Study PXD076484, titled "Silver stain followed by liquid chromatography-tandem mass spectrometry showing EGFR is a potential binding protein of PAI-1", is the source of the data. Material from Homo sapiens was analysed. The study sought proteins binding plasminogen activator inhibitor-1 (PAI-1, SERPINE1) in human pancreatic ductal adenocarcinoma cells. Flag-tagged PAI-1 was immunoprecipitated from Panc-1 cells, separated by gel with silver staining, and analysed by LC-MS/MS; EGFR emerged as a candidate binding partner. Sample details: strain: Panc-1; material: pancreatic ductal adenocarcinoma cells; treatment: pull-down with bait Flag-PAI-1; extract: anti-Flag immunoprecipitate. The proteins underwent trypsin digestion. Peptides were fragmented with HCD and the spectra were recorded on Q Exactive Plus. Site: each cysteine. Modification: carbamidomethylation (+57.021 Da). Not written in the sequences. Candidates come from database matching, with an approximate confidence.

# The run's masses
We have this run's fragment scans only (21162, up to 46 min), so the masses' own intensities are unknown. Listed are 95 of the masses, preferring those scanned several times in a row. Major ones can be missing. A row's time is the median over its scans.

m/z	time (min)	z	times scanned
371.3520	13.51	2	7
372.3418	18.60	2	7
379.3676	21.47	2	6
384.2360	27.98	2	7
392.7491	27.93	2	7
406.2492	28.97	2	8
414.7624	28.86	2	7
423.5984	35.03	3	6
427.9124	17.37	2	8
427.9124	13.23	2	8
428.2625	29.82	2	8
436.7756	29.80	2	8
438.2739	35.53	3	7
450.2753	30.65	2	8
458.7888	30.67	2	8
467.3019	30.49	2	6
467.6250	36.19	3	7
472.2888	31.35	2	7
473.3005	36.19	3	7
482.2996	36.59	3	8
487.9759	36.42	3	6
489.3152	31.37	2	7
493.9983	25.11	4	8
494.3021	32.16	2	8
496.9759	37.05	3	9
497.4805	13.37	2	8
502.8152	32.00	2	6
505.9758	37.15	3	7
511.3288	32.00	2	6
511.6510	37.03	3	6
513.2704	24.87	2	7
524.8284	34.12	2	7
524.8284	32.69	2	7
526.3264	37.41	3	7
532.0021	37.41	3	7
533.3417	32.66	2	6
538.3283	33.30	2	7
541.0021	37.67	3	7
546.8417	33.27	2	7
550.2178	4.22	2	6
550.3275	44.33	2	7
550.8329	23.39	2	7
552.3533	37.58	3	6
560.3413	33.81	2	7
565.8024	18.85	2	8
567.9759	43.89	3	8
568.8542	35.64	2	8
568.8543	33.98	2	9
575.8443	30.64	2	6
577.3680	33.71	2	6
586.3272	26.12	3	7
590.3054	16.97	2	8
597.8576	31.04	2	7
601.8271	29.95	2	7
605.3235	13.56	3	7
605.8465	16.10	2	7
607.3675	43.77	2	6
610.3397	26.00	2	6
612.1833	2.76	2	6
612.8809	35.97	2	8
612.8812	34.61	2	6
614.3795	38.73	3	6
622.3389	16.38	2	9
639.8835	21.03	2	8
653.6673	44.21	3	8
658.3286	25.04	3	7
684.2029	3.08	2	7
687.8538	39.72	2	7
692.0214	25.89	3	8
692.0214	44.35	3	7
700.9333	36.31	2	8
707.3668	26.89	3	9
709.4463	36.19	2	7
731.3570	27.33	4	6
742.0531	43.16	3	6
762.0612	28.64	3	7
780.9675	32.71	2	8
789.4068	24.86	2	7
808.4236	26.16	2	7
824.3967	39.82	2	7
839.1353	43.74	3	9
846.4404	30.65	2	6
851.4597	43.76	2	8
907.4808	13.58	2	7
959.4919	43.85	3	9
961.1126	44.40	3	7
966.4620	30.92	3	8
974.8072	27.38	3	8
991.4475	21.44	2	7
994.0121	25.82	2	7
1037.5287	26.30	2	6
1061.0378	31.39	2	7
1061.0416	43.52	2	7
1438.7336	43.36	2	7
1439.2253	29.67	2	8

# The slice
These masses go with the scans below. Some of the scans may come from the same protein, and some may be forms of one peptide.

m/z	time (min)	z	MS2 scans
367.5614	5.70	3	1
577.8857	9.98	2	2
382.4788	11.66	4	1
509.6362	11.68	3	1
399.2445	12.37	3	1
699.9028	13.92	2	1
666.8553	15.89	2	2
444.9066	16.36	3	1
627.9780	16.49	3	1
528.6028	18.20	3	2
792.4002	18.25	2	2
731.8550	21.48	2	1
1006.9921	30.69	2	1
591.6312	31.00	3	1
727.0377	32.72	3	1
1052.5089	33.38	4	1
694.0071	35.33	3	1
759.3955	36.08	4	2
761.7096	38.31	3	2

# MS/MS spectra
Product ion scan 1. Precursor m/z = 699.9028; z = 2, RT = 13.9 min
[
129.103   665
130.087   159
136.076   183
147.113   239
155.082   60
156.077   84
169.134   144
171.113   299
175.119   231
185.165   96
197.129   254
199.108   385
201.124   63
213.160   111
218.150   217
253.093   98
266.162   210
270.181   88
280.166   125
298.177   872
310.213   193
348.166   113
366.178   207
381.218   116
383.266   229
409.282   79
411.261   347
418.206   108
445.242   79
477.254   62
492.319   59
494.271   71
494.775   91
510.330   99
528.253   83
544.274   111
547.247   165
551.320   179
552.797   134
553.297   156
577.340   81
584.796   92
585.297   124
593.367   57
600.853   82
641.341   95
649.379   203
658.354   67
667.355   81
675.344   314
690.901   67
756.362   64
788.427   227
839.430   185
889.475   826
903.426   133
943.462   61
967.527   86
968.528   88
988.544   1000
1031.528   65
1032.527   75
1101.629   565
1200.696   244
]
Peak labels: 175.119 = y1, 418.206 = y3, 547.247 = y4, 675.344 = y5, 788.427 = y6, 889.475 = y7, 445.242 = y7^2+, 988.544 = y8, 494.775 = y8^2+, 1101.629 = y9, 551.320 = y9^2+, 1200.696 = y10, 600.853 = y10^2+, 649.379 = y11^2+, 199.108 = b2, 298.177 = b3, 411.261 = b4, 510.330 = b5, 280.166 = b3-H2O, 492.319 = b5-H2O, 593.367 = b6-H2O, 171.113 = a2, 270.181 = a3, 383.266 = a4, 690.901 = p-H2O^2+, 169.134 = PV-CO internal, 185.165 = VI-CO internal, 197.129 = PV internal, 201.124 = VT internal, 213.160 = VI internal, 310.213 = PVI internal, 409.282 = PVIV internal
Potential peptides:
1) TPVIVTLKENER (confidence 99%)
Source protein: Hypoxia up-regulated protein 1 (HYOU1, Q9Y4L1)
Looks chimeric with: LDHKFDLM[+15.9949]YAK (2+), giving 147.113 = y1, 218.150 = y2, 366.178 = b3, 494.271 = b4, 528.253 = y4, 641.341 = b5, 756.362 = y6, 903.426 = y7, 1031.528 = y8

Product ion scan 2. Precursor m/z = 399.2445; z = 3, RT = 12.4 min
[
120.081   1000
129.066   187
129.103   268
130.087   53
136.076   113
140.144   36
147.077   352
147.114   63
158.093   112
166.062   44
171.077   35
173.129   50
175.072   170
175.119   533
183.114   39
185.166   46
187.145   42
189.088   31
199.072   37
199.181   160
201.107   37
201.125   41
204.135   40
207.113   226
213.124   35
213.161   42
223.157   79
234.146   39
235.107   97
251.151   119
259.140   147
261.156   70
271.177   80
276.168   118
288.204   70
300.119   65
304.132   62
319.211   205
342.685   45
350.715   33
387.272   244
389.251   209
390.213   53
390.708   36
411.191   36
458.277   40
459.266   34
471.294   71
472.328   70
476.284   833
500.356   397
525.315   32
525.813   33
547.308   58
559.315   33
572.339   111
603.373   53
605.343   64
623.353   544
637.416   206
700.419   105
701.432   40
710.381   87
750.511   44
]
Peak labels: 175.119 = y1, 288.204 = y2, 387.272 = y3, 500.356 = y4, 637.416 = y5, 319.211 = y5^2+, 559.315 = b5, 158.093 = y1-NH3, 271.177 = y2-NH3, 525.315 = y9-H2O^2+, 525.813 = y9-H2O^2+ isotope
Potential peptides:
1) KESTLHLVLR (confidence 99%)
Source protein: Ubiquitin-ribosomal protein eL40 fusion protein (UBA52, P62987) (or a close relative)

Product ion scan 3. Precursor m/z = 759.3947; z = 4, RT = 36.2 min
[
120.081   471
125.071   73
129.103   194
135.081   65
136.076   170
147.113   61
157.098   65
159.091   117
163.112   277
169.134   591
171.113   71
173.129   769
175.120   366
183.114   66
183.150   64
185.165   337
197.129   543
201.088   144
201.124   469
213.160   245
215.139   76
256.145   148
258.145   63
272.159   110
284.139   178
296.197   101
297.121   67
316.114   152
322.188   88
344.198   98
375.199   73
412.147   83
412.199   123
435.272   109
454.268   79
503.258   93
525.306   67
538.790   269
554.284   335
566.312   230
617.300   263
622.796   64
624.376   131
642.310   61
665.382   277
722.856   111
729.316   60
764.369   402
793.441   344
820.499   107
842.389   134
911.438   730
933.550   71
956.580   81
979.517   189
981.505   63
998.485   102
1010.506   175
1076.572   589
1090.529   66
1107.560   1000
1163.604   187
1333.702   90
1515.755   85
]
Peak labels: 175.120 = y1, 375.199 = y3, 503.258 = y4, 617.300 = y5, 764.369 = y6, 911.438 = y7, 1010.506 = y8, 1107.560 = y9, 554.284 = y9^2+, 201.124 = b2, 272.159 = b3, 722.856 = b13^2+, 1090.529 = y9-NH3, 183.114 = b2-H2O, 173.129 = a2, 169.134 = VP-CO internal, 171.113 = AV internal, 185.165 = VI-CO internal, 197.129 = VP internal, 201.088 = AE internal, 213.160 = VI internal, 215.139 = IT internal, 296.197 = VPV internal, 316.114 = AED internal, 344.198 = PVF internal, 454.268 = PIKD internal, 525.306 = PIKDA internal, 624.376 = PIKDAV internal, 120.081 = immonium F
Potential peptides:
1) SLAEDFAEQPIKDAVITVPVFFNQAER (confidence 90%)
Source protein: Hypoxia up-regulated protein 1 (HYOU1, Q9Y4L1)

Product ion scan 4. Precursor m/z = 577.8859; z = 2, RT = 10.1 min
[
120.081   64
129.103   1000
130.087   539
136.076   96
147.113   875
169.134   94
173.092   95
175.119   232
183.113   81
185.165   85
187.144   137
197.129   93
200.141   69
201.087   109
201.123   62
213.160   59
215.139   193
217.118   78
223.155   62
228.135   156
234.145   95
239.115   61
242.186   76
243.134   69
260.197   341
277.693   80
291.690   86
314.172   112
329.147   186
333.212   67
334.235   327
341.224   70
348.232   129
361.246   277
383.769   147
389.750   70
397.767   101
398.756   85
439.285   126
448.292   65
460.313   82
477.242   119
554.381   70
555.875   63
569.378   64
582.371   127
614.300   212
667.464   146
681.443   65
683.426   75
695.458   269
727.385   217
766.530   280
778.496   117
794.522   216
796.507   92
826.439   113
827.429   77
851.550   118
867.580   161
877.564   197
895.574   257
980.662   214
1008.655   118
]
Peak labels: 147.113 = y1, 260.197 = y2, 361.246 = y3, 460.313 = y4, 582.371 = b5, 291.690 = b5^2+, 695.458 = b6, 348.232 = b6^2+, 794.522 = b7, 397.767 = b7^2+, 895.574 = b8, 448.292 = b8^2+, 1008.655 = b9, 129.103 = y1-H2O, 130.087 = y1-NH3, 242.186 = y2-H2O, 877.564 = b8-H2O, 439.285 = b8-H2O^2+, 554.381 = a5, 667.464 = a6, 766.530 = a7, 867.580 = a8, 980.662 = a9, 569.378 = p-NH3^2+
Potential peptides:
1) RKTPVIVTLK (confidence 99%)
Source protein: Hypoxia up-regulated protein 1 (HYOU1, Q9Y4L1)

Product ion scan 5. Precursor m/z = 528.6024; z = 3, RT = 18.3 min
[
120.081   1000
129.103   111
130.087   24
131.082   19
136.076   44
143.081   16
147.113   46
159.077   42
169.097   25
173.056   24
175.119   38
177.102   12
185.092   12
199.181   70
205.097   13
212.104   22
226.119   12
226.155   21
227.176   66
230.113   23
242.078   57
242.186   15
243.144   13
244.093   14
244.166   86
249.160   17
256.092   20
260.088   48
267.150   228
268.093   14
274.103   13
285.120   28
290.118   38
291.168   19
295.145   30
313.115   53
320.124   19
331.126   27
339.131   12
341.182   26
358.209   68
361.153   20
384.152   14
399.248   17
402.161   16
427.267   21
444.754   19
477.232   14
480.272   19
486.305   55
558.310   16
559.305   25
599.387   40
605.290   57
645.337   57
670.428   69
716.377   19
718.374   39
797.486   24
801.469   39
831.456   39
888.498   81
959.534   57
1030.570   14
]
Peak labels: 147.113 = y1, 244.166 = y2, 358.209 = y3, 486.305 = y4, 599.387 = y5, 670.428 = y6, 801.469 = y7, 888.498 = y8, 444.754 = y8^2+, 959.534 = y9, 480.272 = y9^2+, 1030.570 = y10, 559.305 = y11^2+, 645.337 = y13^2+, 295.145 = b2, 129.103 = y1-H2O, 130.087 = y1-NH3, 226.155 = y2-H2O, 341.182 = y3-NH3, 605.290 = b12-NH3^2+, 267.150 = a2, 131.082 = SA-CO internal, 143.081 = AA internal, 159.077 = SA internal, 173.056 = GD internal, 177.102 = FG-CO internal, 205.097 = FG internal, 212.104 = NP internal, 230.113 = SAA internal, 242.078 = GDS-H2O internal, 242.186 = IK internal, 243.144 = KN internal, 256.092 = DSA-H2O internal, 260.088 = GDS internal, 274.103 = DSA internal, 290.118 = ASM internal, 320.124 = FGD internal, 331.126 = GDSA internal, 361.153 = AASM internal, 427.267 = AIKN internal, 120.081 = immonium F
Potential peptides:
1) FFGDSAASMAIKNPK (confidence 99%)
Source protein: Hypoxia up-regulated protein 1 (HYOU1, Q9Y4L1)

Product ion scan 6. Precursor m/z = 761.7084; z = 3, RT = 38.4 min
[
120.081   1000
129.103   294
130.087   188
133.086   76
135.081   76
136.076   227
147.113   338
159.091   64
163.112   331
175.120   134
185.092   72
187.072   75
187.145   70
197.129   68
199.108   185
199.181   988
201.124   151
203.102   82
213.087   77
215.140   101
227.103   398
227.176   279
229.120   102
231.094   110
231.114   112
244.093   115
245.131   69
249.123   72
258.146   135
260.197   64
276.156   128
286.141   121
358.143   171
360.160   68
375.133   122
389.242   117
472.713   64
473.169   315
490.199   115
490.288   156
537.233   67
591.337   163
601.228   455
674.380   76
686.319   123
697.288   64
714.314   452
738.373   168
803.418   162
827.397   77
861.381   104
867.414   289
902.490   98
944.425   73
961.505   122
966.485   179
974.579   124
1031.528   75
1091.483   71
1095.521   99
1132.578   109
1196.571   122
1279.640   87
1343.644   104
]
Peak labels: 147.113 = y1, 276.156 = y2, 389.242 = y3, 490.288 = y4, 591.337 = y5, 738.373 = y6, 867.414 = y7, 966.485 = y8, 1095.521 = y9, 1196.571 = y10, 1343.644 = y11, 686.319 = y17^3+, 227.176 = b2, 827.397 = b7, 129.103 = y1-H2O, 130.087 = y1-NH3, 258.146 = y2-H2O, 803.418 = y7-CH4SO, 902.490 = y8-CH4SO, 1031.528 = y9-CH4SO, 1132.578 = y10-CH4SO, 1279.640 = y11-CH4SO, 199.181 = a2, 185.092 = TT-H2O internal, 187.145 = TL-CO internal, 197.129 = TL-H2O internal, 199.108 = PE-CO internal, 201.124 = EV-CO internal, 203.102 = TT internal, 215.140 = TL internal, 227.103 = PE internal, 229.120 = EV internal, 231.114 = FT-H2O internal, 244.093 = DQ internal, 249.123 = FT internal, 358.143 = PEM internal, 375.133 = MDQ internal, 473.169 = PEMD internal, 601.228 = PEMDQ internal, 714.314 = PEMDQI internal, 120.081 = immonium F
Potential peptides:
1) LIPEMDQIFTEVEM[+15.9949]TTLEK (confidence 99%)
Source protein: Hypoxia up-regulated protein 1 (HYOU1, Q9Y4L1)

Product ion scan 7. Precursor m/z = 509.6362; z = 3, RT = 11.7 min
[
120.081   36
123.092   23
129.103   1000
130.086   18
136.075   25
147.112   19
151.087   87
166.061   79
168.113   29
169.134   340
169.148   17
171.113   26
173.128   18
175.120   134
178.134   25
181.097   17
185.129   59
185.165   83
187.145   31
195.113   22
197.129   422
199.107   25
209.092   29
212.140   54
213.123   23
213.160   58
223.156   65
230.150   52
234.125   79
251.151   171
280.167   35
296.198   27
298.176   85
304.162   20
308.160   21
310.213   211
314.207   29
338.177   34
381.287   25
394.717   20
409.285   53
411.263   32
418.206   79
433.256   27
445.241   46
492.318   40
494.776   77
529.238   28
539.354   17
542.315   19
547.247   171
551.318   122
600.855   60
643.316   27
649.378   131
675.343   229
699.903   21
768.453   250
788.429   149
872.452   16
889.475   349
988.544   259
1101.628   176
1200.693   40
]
Against scan 1, the neutral mass is about 128.10 Da heavier. Recurring here: scan 1's y7^2+, y8, y8^2+, y9, y9^2+, y10, y10^2+ and y11^2+. Shifted by that mass: scan 1's b4 to 539.354 (b5 here).
Peak labels: 175.120 = y1, 304.162 = y2, 418.206 = y3, 547.247 = y4, 675.343 = y5, 338.177 = y5^2+, 788.429 = y6, 394.717 = y6^2+, 889.475 = y7, 445.241 = y7^2+, 988.544 = y8, 494.776 = y8^2+, 1101.628 = y9, 551.318 = y9^2+, 1200.693 = y10, 600.855 = y10^2+, 649.378 = y11^2+, 433.256 = y11^3+, 699.903 = y12^2+, 230.150 = b2, 539.354 = b5, 529.238 = y4-H2O, 872.452 = y7-NH3, 542.315 = y9-H2O^2+, 212.140 = b2-H2O, 213.123 = b2-NH3, 280.167 = TPV-H2O internal, 296.198 = IVT-H2O internal, 298.176 = TPV internal, 310.213 = PVI internal, 314.207 = IVT internal, 409.285 = PVIV internal, 411.263 = TPVI internal
Potential peptides:
1) KTPVIVTLKENER (confidence 99%)
Source protein: Hypoxia up-regulated protein 1 (HYOU1, Q9Y4L1)

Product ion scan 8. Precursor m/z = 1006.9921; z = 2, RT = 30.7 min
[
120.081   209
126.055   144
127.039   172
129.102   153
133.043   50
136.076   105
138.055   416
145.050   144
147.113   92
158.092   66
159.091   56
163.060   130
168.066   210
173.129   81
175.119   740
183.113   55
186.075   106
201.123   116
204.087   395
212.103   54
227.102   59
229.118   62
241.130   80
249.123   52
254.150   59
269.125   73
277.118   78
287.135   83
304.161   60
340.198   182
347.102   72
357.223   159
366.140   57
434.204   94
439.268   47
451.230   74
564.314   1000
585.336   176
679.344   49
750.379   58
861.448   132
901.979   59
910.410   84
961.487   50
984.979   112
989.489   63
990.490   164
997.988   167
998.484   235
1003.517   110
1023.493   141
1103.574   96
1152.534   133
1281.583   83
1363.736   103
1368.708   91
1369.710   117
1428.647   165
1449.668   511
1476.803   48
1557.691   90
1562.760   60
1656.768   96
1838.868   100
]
Peak labels: 175.119 = y1, 304.161 = y2, 451.230 = y3, 564.314 = y4, 679.344 = y5, 750.379 = y6, 910.410 = y7, 1023.493 = y8, 1152.534 = y9, 1281.583 = y10, 1428.647 = y11, 1557.691 = y12, 1656.768 = y13, 201.123 = b2, 357.223 = b3, 585.336 = b5, 861.448 = b7, 990.490 = b8, 1103.574 = b9, 1449.668 = b12, 1562.760 = b13, 1838.868 = b15, 158.092 = y1-NH3, 287.135 = y2-NH3, 434.204 = y3-NH3, 183.113 = b2-H2O, 340.198 = b3-NH3, 439.268 = b4-NH3, 173.129 = a2, 997.988 = p-H2O^2+, 998.484 = p-NH3^2+, 229.118 = VE internal, 249.123 = EF-CO internal, 277.118 = EF internal, 347.102 = CAD internal, 120.081 = immonium F, 133.043 = immonium C(cam)
Potential peptides:
1) VTRVEFEELCADLFER (confidence 99%)
Source protein: Hypoxia up-regulated protein 1 (HYOU1, Q9Y4L1)

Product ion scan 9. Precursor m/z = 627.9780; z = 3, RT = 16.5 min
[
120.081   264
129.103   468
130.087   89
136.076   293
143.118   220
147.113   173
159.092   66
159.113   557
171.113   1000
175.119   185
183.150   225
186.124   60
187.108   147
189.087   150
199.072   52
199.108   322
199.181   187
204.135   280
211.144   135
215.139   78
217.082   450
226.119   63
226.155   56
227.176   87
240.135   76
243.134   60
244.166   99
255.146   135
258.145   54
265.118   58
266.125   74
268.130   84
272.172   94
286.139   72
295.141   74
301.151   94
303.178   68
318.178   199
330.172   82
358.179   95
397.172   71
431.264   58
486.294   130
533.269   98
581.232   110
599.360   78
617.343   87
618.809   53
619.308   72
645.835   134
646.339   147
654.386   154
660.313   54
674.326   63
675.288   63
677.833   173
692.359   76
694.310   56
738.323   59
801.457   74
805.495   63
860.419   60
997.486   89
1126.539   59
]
Peak labels: no assignments
Potential peptides: no peptide assigned

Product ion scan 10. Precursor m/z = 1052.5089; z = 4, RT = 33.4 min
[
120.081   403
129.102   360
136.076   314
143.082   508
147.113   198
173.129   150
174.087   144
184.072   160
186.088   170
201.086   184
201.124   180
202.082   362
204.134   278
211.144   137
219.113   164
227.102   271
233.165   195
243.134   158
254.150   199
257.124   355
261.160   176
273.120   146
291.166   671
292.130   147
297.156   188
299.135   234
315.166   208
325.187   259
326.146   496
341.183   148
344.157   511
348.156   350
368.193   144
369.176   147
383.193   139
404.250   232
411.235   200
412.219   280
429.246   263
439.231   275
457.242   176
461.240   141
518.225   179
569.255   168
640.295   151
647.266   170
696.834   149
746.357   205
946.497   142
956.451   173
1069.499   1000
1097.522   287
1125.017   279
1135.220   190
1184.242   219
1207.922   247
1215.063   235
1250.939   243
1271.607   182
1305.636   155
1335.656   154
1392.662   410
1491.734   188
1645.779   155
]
Peak labels: 147.113 = y1, 204.134 = y2, 291.166 = y3, 404.250 = y4, 946.497 = y8, 1305.636 = y11, 1392.662 = y12, 696.834 = y12^2+, 1491.734 = y13, 956.451 = y16^2+, 1069.499 = y18^2+, 1215.063 = y20^2+, 1271.607 = y21^2+, 1335.656 = y22^2+, 1645.779 = y27^2+, 1097.522 = y27^3+, 1135.220 = y28^3+, 1184.242 = y29^3+, 1207.922 = y30^3+, 1250.939 = y31^3+, 143.082 = b2, 257.124 = b3, 344.157 = b4, 457.242 = b5, 129.102 = y1-H2O, 1125.017 = y19-NH3^2+, 326.146 = b4-H2O, 439.231 = b5-H2O, 569.255 = b6-NH3, 640.295 = b7-NH3, 429.246 = a5, 173.129 = SL-CO internal, 174.087 = NS-CO internal, 184.072 = NS-H2O internal, 186.088 = AN internal, 201.086 = EA internal, 201.124 = SL internal, 202.082 = NS internal, 219.113 = AF internal, 227.102 = PE internal, 233.165 = FI-CO internal, 243.134 = LE internal, 261.160 = FI internal, 273.120 = ANS internal, 292.130 = YQ internal, 297.156 = NSL-H2O internal, 315.166 = NSL internal, 348.156 = EAF internal, 461.240 = LEAF internal, 518.225 = YQPE internal, 647.266 = PEYQE internal, 120.081 = immonium F, 136.076 = immonium Y
Potential peptides:
1) AANSLEAFIFETQDKLYQPEYQEVSTEEQREEISGK (confidence 99%)
Source protein: Hypoxia up-regulated protein 1 (HYOU1, Q9Y4L1)

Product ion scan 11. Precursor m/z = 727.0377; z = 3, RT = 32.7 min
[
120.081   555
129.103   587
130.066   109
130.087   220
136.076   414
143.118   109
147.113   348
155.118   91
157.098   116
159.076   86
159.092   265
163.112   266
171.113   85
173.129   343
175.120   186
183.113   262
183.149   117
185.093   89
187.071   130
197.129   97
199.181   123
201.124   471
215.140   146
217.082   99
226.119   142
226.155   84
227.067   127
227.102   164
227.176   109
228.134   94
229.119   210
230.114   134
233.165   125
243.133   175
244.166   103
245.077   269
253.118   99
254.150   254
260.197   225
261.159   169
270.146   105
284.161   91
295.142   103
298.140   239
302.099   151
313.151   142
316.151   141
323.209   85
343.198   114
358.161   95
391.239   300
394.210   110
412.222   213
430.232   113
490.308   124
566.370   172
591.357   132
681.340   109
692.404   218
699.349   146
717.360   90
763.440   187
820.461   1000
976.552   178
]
Peak labels: 147.113 = y1, 260.197 = y2, 391.239 = y3, 490.308 = y4, 591.357 = y5, 692.404 = y6, 763.440 = y7, 820.461 = y8, 976.552 = y10, 201.124 = b2, 343.198 = b4, 430.232 = b5, 717.360 = b7, 129.103 = y1-H2O, 130.087 = y1-NH3, 183.113 = b2-H2O, 254.150 = b3-H2O, 412.222 = b5-H2O, 699.349 = b7-H2O, 173.129 = a2, 244.166 = a3, 157.098 = GV internal, 159.076 = SA internal, 187.071 = EG internal, 215.140 = LE-CO internal, 217.082 = ED-CO internal, 227.067 = ED-H2O internal, 228.134 = VGA internal, 230.114 = SAA internal, 243.133 = LE internal, 245.077 = ED internal, 302.099 = DEG internal, 358.161 = LED internal, 159.092 = immonium W
Potential peptides:
1) LSAASTWLEDEGVGATTVMLK (confidence 99%)
Source protein: Hypoxia up-regulated protein 1 (HYOU1, Q9Y4L1)

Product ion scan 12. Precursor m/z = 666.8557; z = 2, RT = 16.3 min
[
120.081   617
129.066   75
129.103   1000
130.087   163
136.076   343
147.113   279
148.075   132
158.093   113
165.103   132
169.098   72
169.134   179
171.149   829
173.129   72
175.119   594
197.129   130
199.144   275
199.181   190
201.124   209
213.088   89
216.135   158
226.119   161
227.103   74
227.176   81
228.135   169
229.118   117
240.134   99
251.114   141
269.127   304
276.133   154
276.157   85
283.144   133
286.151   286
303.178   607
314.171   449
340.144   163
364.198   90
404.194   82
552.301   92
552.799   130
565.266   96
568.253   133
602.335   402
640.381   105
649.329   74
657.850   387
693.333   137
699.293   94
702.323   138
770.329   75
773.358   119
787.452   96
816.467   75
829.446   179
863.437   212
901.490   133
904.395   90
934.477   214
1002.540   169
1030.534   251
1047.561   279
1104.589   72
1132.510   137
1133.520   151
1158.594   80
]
Peak labels: 175.119 = y1, 303.178 = y2, 693.333 = y5, 863.437 = y7, 934.477 = y8, 1047.561 = y9, 602.335 = y10^2+, 286.151 = b2, 640.381 = b6, 787.452 = b7, 901.490 = b8, 1030.534 = b9, 1158.594 = b10, 158.093 = y1-NH3, 269.127 = b2-NH3, 1002.540 = a9, 657.850 = p-H2O^2+, 120.081 = immonium F
Potential peptides:
1) ERLAGLFNEQR (confidence 99%)
Source protein: Hypoxia up-regulated protein 1 (HYOU1, Q9Y4L1)
Looks chimeric with: VVDLMAHMASKE (2+), giving 199.144 = b2, 276.157 = y2, 314.171 = b3, 565.266 = y5, 702.323 = y6, 773.358 = y7, 1132.510 = y10

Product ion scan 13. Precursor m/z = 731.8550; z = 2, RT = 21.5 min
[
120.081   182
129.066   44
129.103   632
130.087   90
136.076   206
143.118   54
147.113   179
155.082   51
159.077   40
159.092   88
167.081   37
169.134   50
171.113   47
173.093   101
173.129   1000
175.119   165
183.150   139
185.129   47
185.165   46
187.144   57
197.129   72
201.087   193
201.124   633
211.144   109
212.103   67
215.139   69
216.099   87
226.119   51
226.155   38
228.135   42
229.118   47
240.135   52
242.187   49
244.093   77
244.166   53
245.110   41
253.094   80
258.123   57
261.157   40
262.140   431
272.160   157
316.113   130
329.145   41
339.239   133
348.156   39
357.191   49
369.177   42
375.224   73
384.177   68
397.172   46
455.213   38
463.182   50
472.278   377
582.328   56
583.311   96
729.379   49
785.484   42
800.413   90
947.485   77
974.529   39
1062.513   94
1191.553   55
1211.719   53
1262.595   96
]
Peak labels: 262.140 = y2, 375.224 = y3, 472.278 = y4, 729.379 = y6, 800.413 = y7, 947.485 = y8, 1062.513 = y9, 1191.553 = y10, 1262.595 = y11, 201.124 = b2, 272.160 = b3, 582.328 = y5-H2O, 583.311 = y5-NH3, 173.129 = a2, 244.166 = a3, 173.093 = AE-CO internal, 183.150 = PI-CO internal, 185.129 = LA internal, 201.087 = AE internal, 211.144 = PI internal, 226.119 = QP internal, 242.187 = IK internal, 316.113 = AED internal, 329.145 = AEQ internal, 339.239 = PIK internal, 348.156 = FAE internal, 463.182 = AEDF internal, 120.081 = immonium F
Potential peptides:
1) SLAEDFAEQPIKD (confidence 99%)
Source protein: Hypoxia up-regulated protein 1 (HYOU1, Q9Y4L1)

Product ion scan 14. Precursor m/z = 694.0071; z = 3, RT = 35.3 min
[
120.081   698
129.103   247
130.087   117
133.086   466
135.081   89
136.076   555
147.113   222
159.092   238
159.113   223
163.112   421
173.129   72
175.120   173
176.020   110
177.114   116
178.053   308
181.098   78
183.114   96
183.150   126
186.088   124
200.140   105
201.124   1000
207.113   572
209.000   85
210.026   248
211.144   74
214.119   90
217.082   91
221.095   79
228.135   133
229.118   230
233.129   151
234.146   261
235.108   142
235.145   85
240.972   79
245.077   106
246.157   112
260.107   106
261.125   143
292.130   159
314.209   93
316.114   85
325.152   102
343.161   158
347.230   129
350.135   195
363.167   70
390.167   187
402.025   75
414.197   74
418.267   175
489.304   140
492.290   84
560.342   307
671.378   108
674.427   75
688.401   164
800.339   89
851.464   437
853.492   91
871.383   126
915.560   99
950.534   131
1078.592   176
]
Peak labels: 147.113 = y1, 234.146 = y2, 347.230 = y3, 418.267 = y4, 489.304 = y5, 560.342 = y6, 688.401 = y7, 851.464 = y8, 950.534 = y9, 1078.592 = y11, 229.118 = b2, 343.161 = b3, 414.197 = b4, 800.339 = b8, 871.383 = b9, 129.103 = y1-H2O, 130.087 = y1-NH3, 671.378 = y7-NH3, 325.152 = b3-H2O, 201.124 = a2, 214.119 = AAA internal, 228.135 = GAV internal, 260.107 = AMG internal, 316.114 = ADE internal, 363.167 = YQA internal, 136.076 = immonium Y
Potential peptides:
1) N[+0.9840]INADEAAAMGAVYQAAALSK (confidence 55%)
2) NIN[+0.9840]ADEAAAMGAVYQAAALSK (confidence 40%)
Source protein: Hypoxia up-regulated protein 1 (HYOU1, Q9Y4L1)

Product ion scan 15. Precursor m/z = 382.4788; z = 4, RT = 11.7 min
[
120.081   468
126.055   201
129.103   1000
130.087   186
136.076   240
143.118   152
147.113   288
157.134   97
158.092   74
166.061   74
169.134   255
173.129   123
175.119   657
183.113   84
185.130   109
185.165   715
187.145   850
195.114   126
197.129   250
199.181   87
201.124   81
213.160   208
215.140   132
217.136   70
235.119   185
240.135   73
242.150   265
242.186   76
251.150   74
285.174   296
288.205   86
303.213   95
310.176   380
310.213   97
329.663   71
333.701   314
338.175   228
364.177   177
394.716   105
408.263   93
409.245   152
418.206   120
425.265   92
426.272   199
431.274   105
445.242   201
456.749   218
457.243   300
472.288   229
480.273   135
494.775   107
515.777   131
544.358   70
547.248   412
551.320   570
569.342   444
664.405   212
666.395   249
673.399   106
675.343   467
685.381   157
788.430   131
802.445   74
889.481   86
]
Same neutral mass as scan 7, at another charge and at about the same time. The peaks in common include scan 7's y5, y5^2+, y6, y6^2+, y7, y7^2+, y8^2+ and y9^2+.
Peak labels: 175.119 = y1, 418.206 = y3, 547.248 = y4, 675.343 = y5, 338.175 = y5^2+, 788.430 = y6, 394.716 = y6^2+, 889.481 = y7, 445.242 = y7^2+, 494.775 = y8^2+, 551.320 = y9^2+, 426.272 = b4, 158.092 = y1-NH3, 329.663 = y5-NH3^2+, 310.176 = b3-NH3, 408.263 = b4-H2O, 409.245 = b4-NH3, 310.213 = PVI internal
Potential peptides:
1) KTPVIVTLKENER (confidence 99%)
Source protein: Hypoxia up-regulated protein 1 (HYOU1, Q9Y4L1)

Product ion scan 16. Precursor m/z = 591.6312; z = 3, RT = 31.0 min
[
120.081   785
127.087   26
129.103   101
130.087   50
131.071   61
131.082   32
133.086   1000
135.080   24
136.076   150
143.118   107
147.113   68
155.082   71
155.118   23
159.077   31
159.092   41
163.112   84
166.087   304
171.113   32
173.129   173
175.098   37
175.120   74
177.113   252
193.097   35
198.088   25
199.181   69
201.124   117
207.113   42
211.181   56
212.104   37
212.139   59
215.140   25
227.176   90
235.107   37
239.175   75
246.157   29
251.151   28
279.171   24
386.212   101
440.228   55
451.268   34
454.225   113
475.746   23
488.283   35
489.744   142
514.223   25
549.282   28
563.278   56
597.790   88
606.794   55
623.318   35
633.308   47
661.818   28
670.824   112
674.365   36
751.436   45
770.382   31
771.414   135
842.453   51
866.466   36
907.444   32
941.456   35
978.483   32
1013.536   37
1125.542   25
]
Peak labels: 166.087 = y1, 279.171 = y2, 633.308 = y12^2+, 661.818 = y13^2+, 201.124 = b2, 451.268 = b4, 623.318 = b6, 770.382 = b7, 907.444 = b8, 454.225 = b8^2+, 978.483 = b9, 489.744 = b9^2+, 1125.542 = b10, 563.278 = b10^2+, 606.794 = b11^2+, 670.824 = b13^2+, 597.790 = b11-H2O^2+, 173.129 = a2, 212.104 = GPG internal, 120.081 = immonium F
Potential peptides:
1) SLLHGDFHAFSAGPGLF (confidence 99%)
Source protein: Amino acid transporter heavy chain SLC3A2 (SLC3A2, P08195)

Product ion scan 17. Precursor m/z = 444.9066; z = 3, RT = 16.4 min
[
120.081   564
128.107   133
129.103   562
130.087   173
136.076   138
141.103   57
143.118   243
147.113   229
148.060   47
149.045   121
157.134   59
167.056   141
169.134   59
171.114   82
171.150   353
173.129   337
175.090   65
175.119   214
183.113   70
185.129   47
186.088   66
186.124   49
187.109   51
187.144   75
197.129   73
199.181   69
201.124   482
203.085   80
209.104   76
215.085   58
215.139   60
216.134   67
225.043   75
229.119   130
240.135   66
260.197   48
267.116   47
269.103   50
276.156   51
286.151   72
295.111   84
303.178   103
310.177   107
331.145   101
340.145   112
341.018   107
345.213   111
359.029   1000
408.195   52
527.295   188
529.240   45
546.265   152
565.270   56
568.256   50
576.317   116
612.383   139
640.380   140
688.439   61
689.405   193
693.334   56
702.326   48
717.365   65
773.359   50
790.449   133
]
The same neutral mass as scan 12, in a different charge state and at about the same time. The peaks in common include scan 12's b2, b6, y1, y2 and y5.
Peak labels: 175.119 = y1, 303.178 = y2, 546.265 = y4, 693.334 = y5, 286.151 = b2, 527.295 = b5, 640.380 = b6, 529.240 = y4-NH3, 612.383 = a6, 120.081 = immonium F
Potential peptides:
1) ERLAGLFNEQR (confidence 99%)
Source protein: Hypoxia up-regulated protein 1 (HYOU1, Q9Y4L1)

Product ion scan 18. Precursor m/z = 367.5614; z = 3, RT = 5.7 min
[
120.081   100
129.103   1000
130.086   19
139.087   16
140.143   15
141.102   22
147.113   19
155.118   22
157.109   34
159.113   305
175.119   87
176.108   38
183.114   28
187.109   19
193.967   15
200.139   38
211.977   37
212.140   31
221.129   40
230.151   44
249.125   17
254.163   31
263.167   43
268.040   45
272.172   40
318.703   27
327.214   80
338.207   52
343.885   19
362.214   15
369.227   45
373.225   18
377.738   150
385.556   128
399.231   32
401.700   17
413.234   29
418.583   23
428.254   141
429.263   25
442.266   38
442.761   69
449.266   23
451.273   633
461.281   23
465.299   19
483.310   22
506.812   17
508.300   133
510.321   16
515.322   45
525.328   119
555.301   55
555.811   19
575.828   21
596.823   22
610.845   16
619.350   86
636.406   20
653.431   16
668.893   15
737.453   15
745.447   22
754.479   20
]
Peak labels: 175.119 = y1, 272.172 = y2, 525.328 = y4, 263.167 = y4^2+, 327.214 = y5^2+, 377.738 = y6^2+, 451.273 = y7^2+, 515.322 = y8^2+, 343.885 = y8^3+, 200.139 = b2, 157.109 = y1-H2O, 254.163 = y2-H2O, 508.300 = y4-NH3, 318.703 = y5-NH3^2+, 369.227 = y6-NH3^2+, 442.266 = y7-H2O^2+, 442.761 = y7-NH3^2+, 506.812 = y8-NH3^2+, 183.114 = b2-NH3, 212.140 = TK-H2O internal, 221.129 = FT-CO internal, 230.151 = TK internal, 249.125 = FT internal, 120.081 = immonium F
Potential peptides:
1) AKFTKPRPR (confidence 99%)
Source protein: Hypoxia up-regulated protein 1 (HYOU1, Q9Y4L1)

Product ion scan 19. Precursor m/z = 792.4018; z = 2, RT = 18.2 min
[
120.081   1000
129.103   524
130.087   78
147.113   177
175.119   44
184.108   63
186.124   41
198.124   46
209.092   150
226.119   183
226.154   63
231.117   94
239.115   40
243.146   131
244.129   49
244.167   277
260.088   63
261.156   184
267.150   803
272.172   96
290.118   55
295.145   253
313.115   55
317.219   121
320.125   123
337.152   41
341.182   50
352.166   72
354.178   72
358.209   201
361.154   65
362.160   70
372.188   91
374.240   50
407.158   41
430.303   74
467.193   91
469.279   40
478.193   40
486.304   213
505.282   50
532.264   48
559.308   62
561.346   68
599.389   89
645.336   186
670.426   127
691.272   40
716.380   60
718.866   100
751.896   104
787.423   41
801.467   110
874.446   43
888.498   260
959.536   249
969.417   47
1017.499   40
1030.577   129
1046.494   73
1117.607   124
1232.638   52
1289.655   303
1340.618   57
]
Same neutral mass as scan 5, at another charge and at about the same time. Shared peaks include that scan's y5, y6, y7, y8, y9, y10, y11^2+ and y13^2+.
Peak labels: 147.113 = y1, 244.167 = y2, 358.209 = y3, 486.304 = y4, 599.389 = y5, 670.426 = y6, 801.467 = y7, 888.498 = y8, 959.536 = y9, 1030.577 = y10, 1117.607 = y11, 559.308 = y11^2+, 1232.638 = y12, 1289.655 = y13, 645.336 = y13^2+, 718.866 = y14^2+, 295.145 = b2, 352.166 = b3, 467.193 = b4, 129.103 = y1-H2O, 130.087 = y1-NH3, 226.154 = y2-H2O, 341.182 = y3-NH3, 469.279 = y4-NH3, 267.150 = a2, 260.088 = GDS internal, 290.118 = ASM internal, 320.125 = FGD internal, 361.154 = AASM internal, 407.158 = FGDS internal, 120.081 = immonium F
Potential peptides:
1) FFGDSAASMAIKNPK (confidence 99%)
Source protein: Hypoxia up-regulated protein 1 (HYOU1, Q9Y4L1)
Looks chimeric with: NKEQLSDMMMINK (2+), giving 243.146 = b2, 261.156 = y2, 372.188 = b3, 374.240 = y3, 505.282 = y4, 969.417 = y8

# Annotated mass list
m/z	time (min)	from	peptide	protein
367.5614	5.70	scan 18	AKFTKPRPR	HYOU1
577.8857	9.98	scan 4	RKTPVIVTLK	HYOU1
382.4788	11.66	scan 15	KTPVIVTLKENER	HYOU1
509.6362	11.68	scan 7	KTPVIVTLKENER	HYOU1
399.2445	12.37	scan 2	KESTLHLVLR	UBA52 (or a close relative)
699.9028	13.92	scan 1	TPVIVTLKENER	HYOU1
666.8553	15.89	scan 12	ERLAGLFNEQR	HYOU1
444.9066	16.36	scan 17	ERLAGLFNEQR	HYOU1
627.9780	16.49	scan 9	no label	-
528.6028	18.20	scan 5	FFGDSAASMAIKNPK	HYOU1
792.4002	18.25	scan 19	FFGDSAASMAIKNPK	HYOU1
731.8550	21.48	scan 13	SLAEDFAEQPIKD	HYOU1
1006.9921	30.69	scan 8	VTRVEFEELCADLFER	HYOU1
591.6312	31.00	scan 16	SLLHGDFHAFSAGPGLF	SLC3A2
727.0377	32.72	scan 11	LSAASTWLEDEGVGATTVMLK	HYOU1
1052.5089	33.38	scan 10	AANSLEAFIFETQDKLYQPEYQEVSTEEQREEISGK	HYOU1
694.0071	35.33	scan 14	N[+0.9840]INADEAAAMGAVYQAAALSK (site uncertain)	HYOU1
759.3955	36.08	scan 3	SLAEDFAEQPIKDAVITVPVFFNQAER	HYOU1
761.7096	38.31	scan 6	LIPEMDQIFTEVEM[+15.9949]TTLEK	HYOU1

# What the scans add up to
- Scans 1, 3, 4, 5, 6, 7, 8, 10, 11, 12, 13, 14, 15, 17, 18 and 19: 13 peptides of Hypoxia up-regulated protein 1 (HYOU1, Q9Y4L1). These scans cover residues 66-94, 159-185, 281-291, 343-358, 408-428, 739-795, 841-859 and 909-917 of its 999 residues.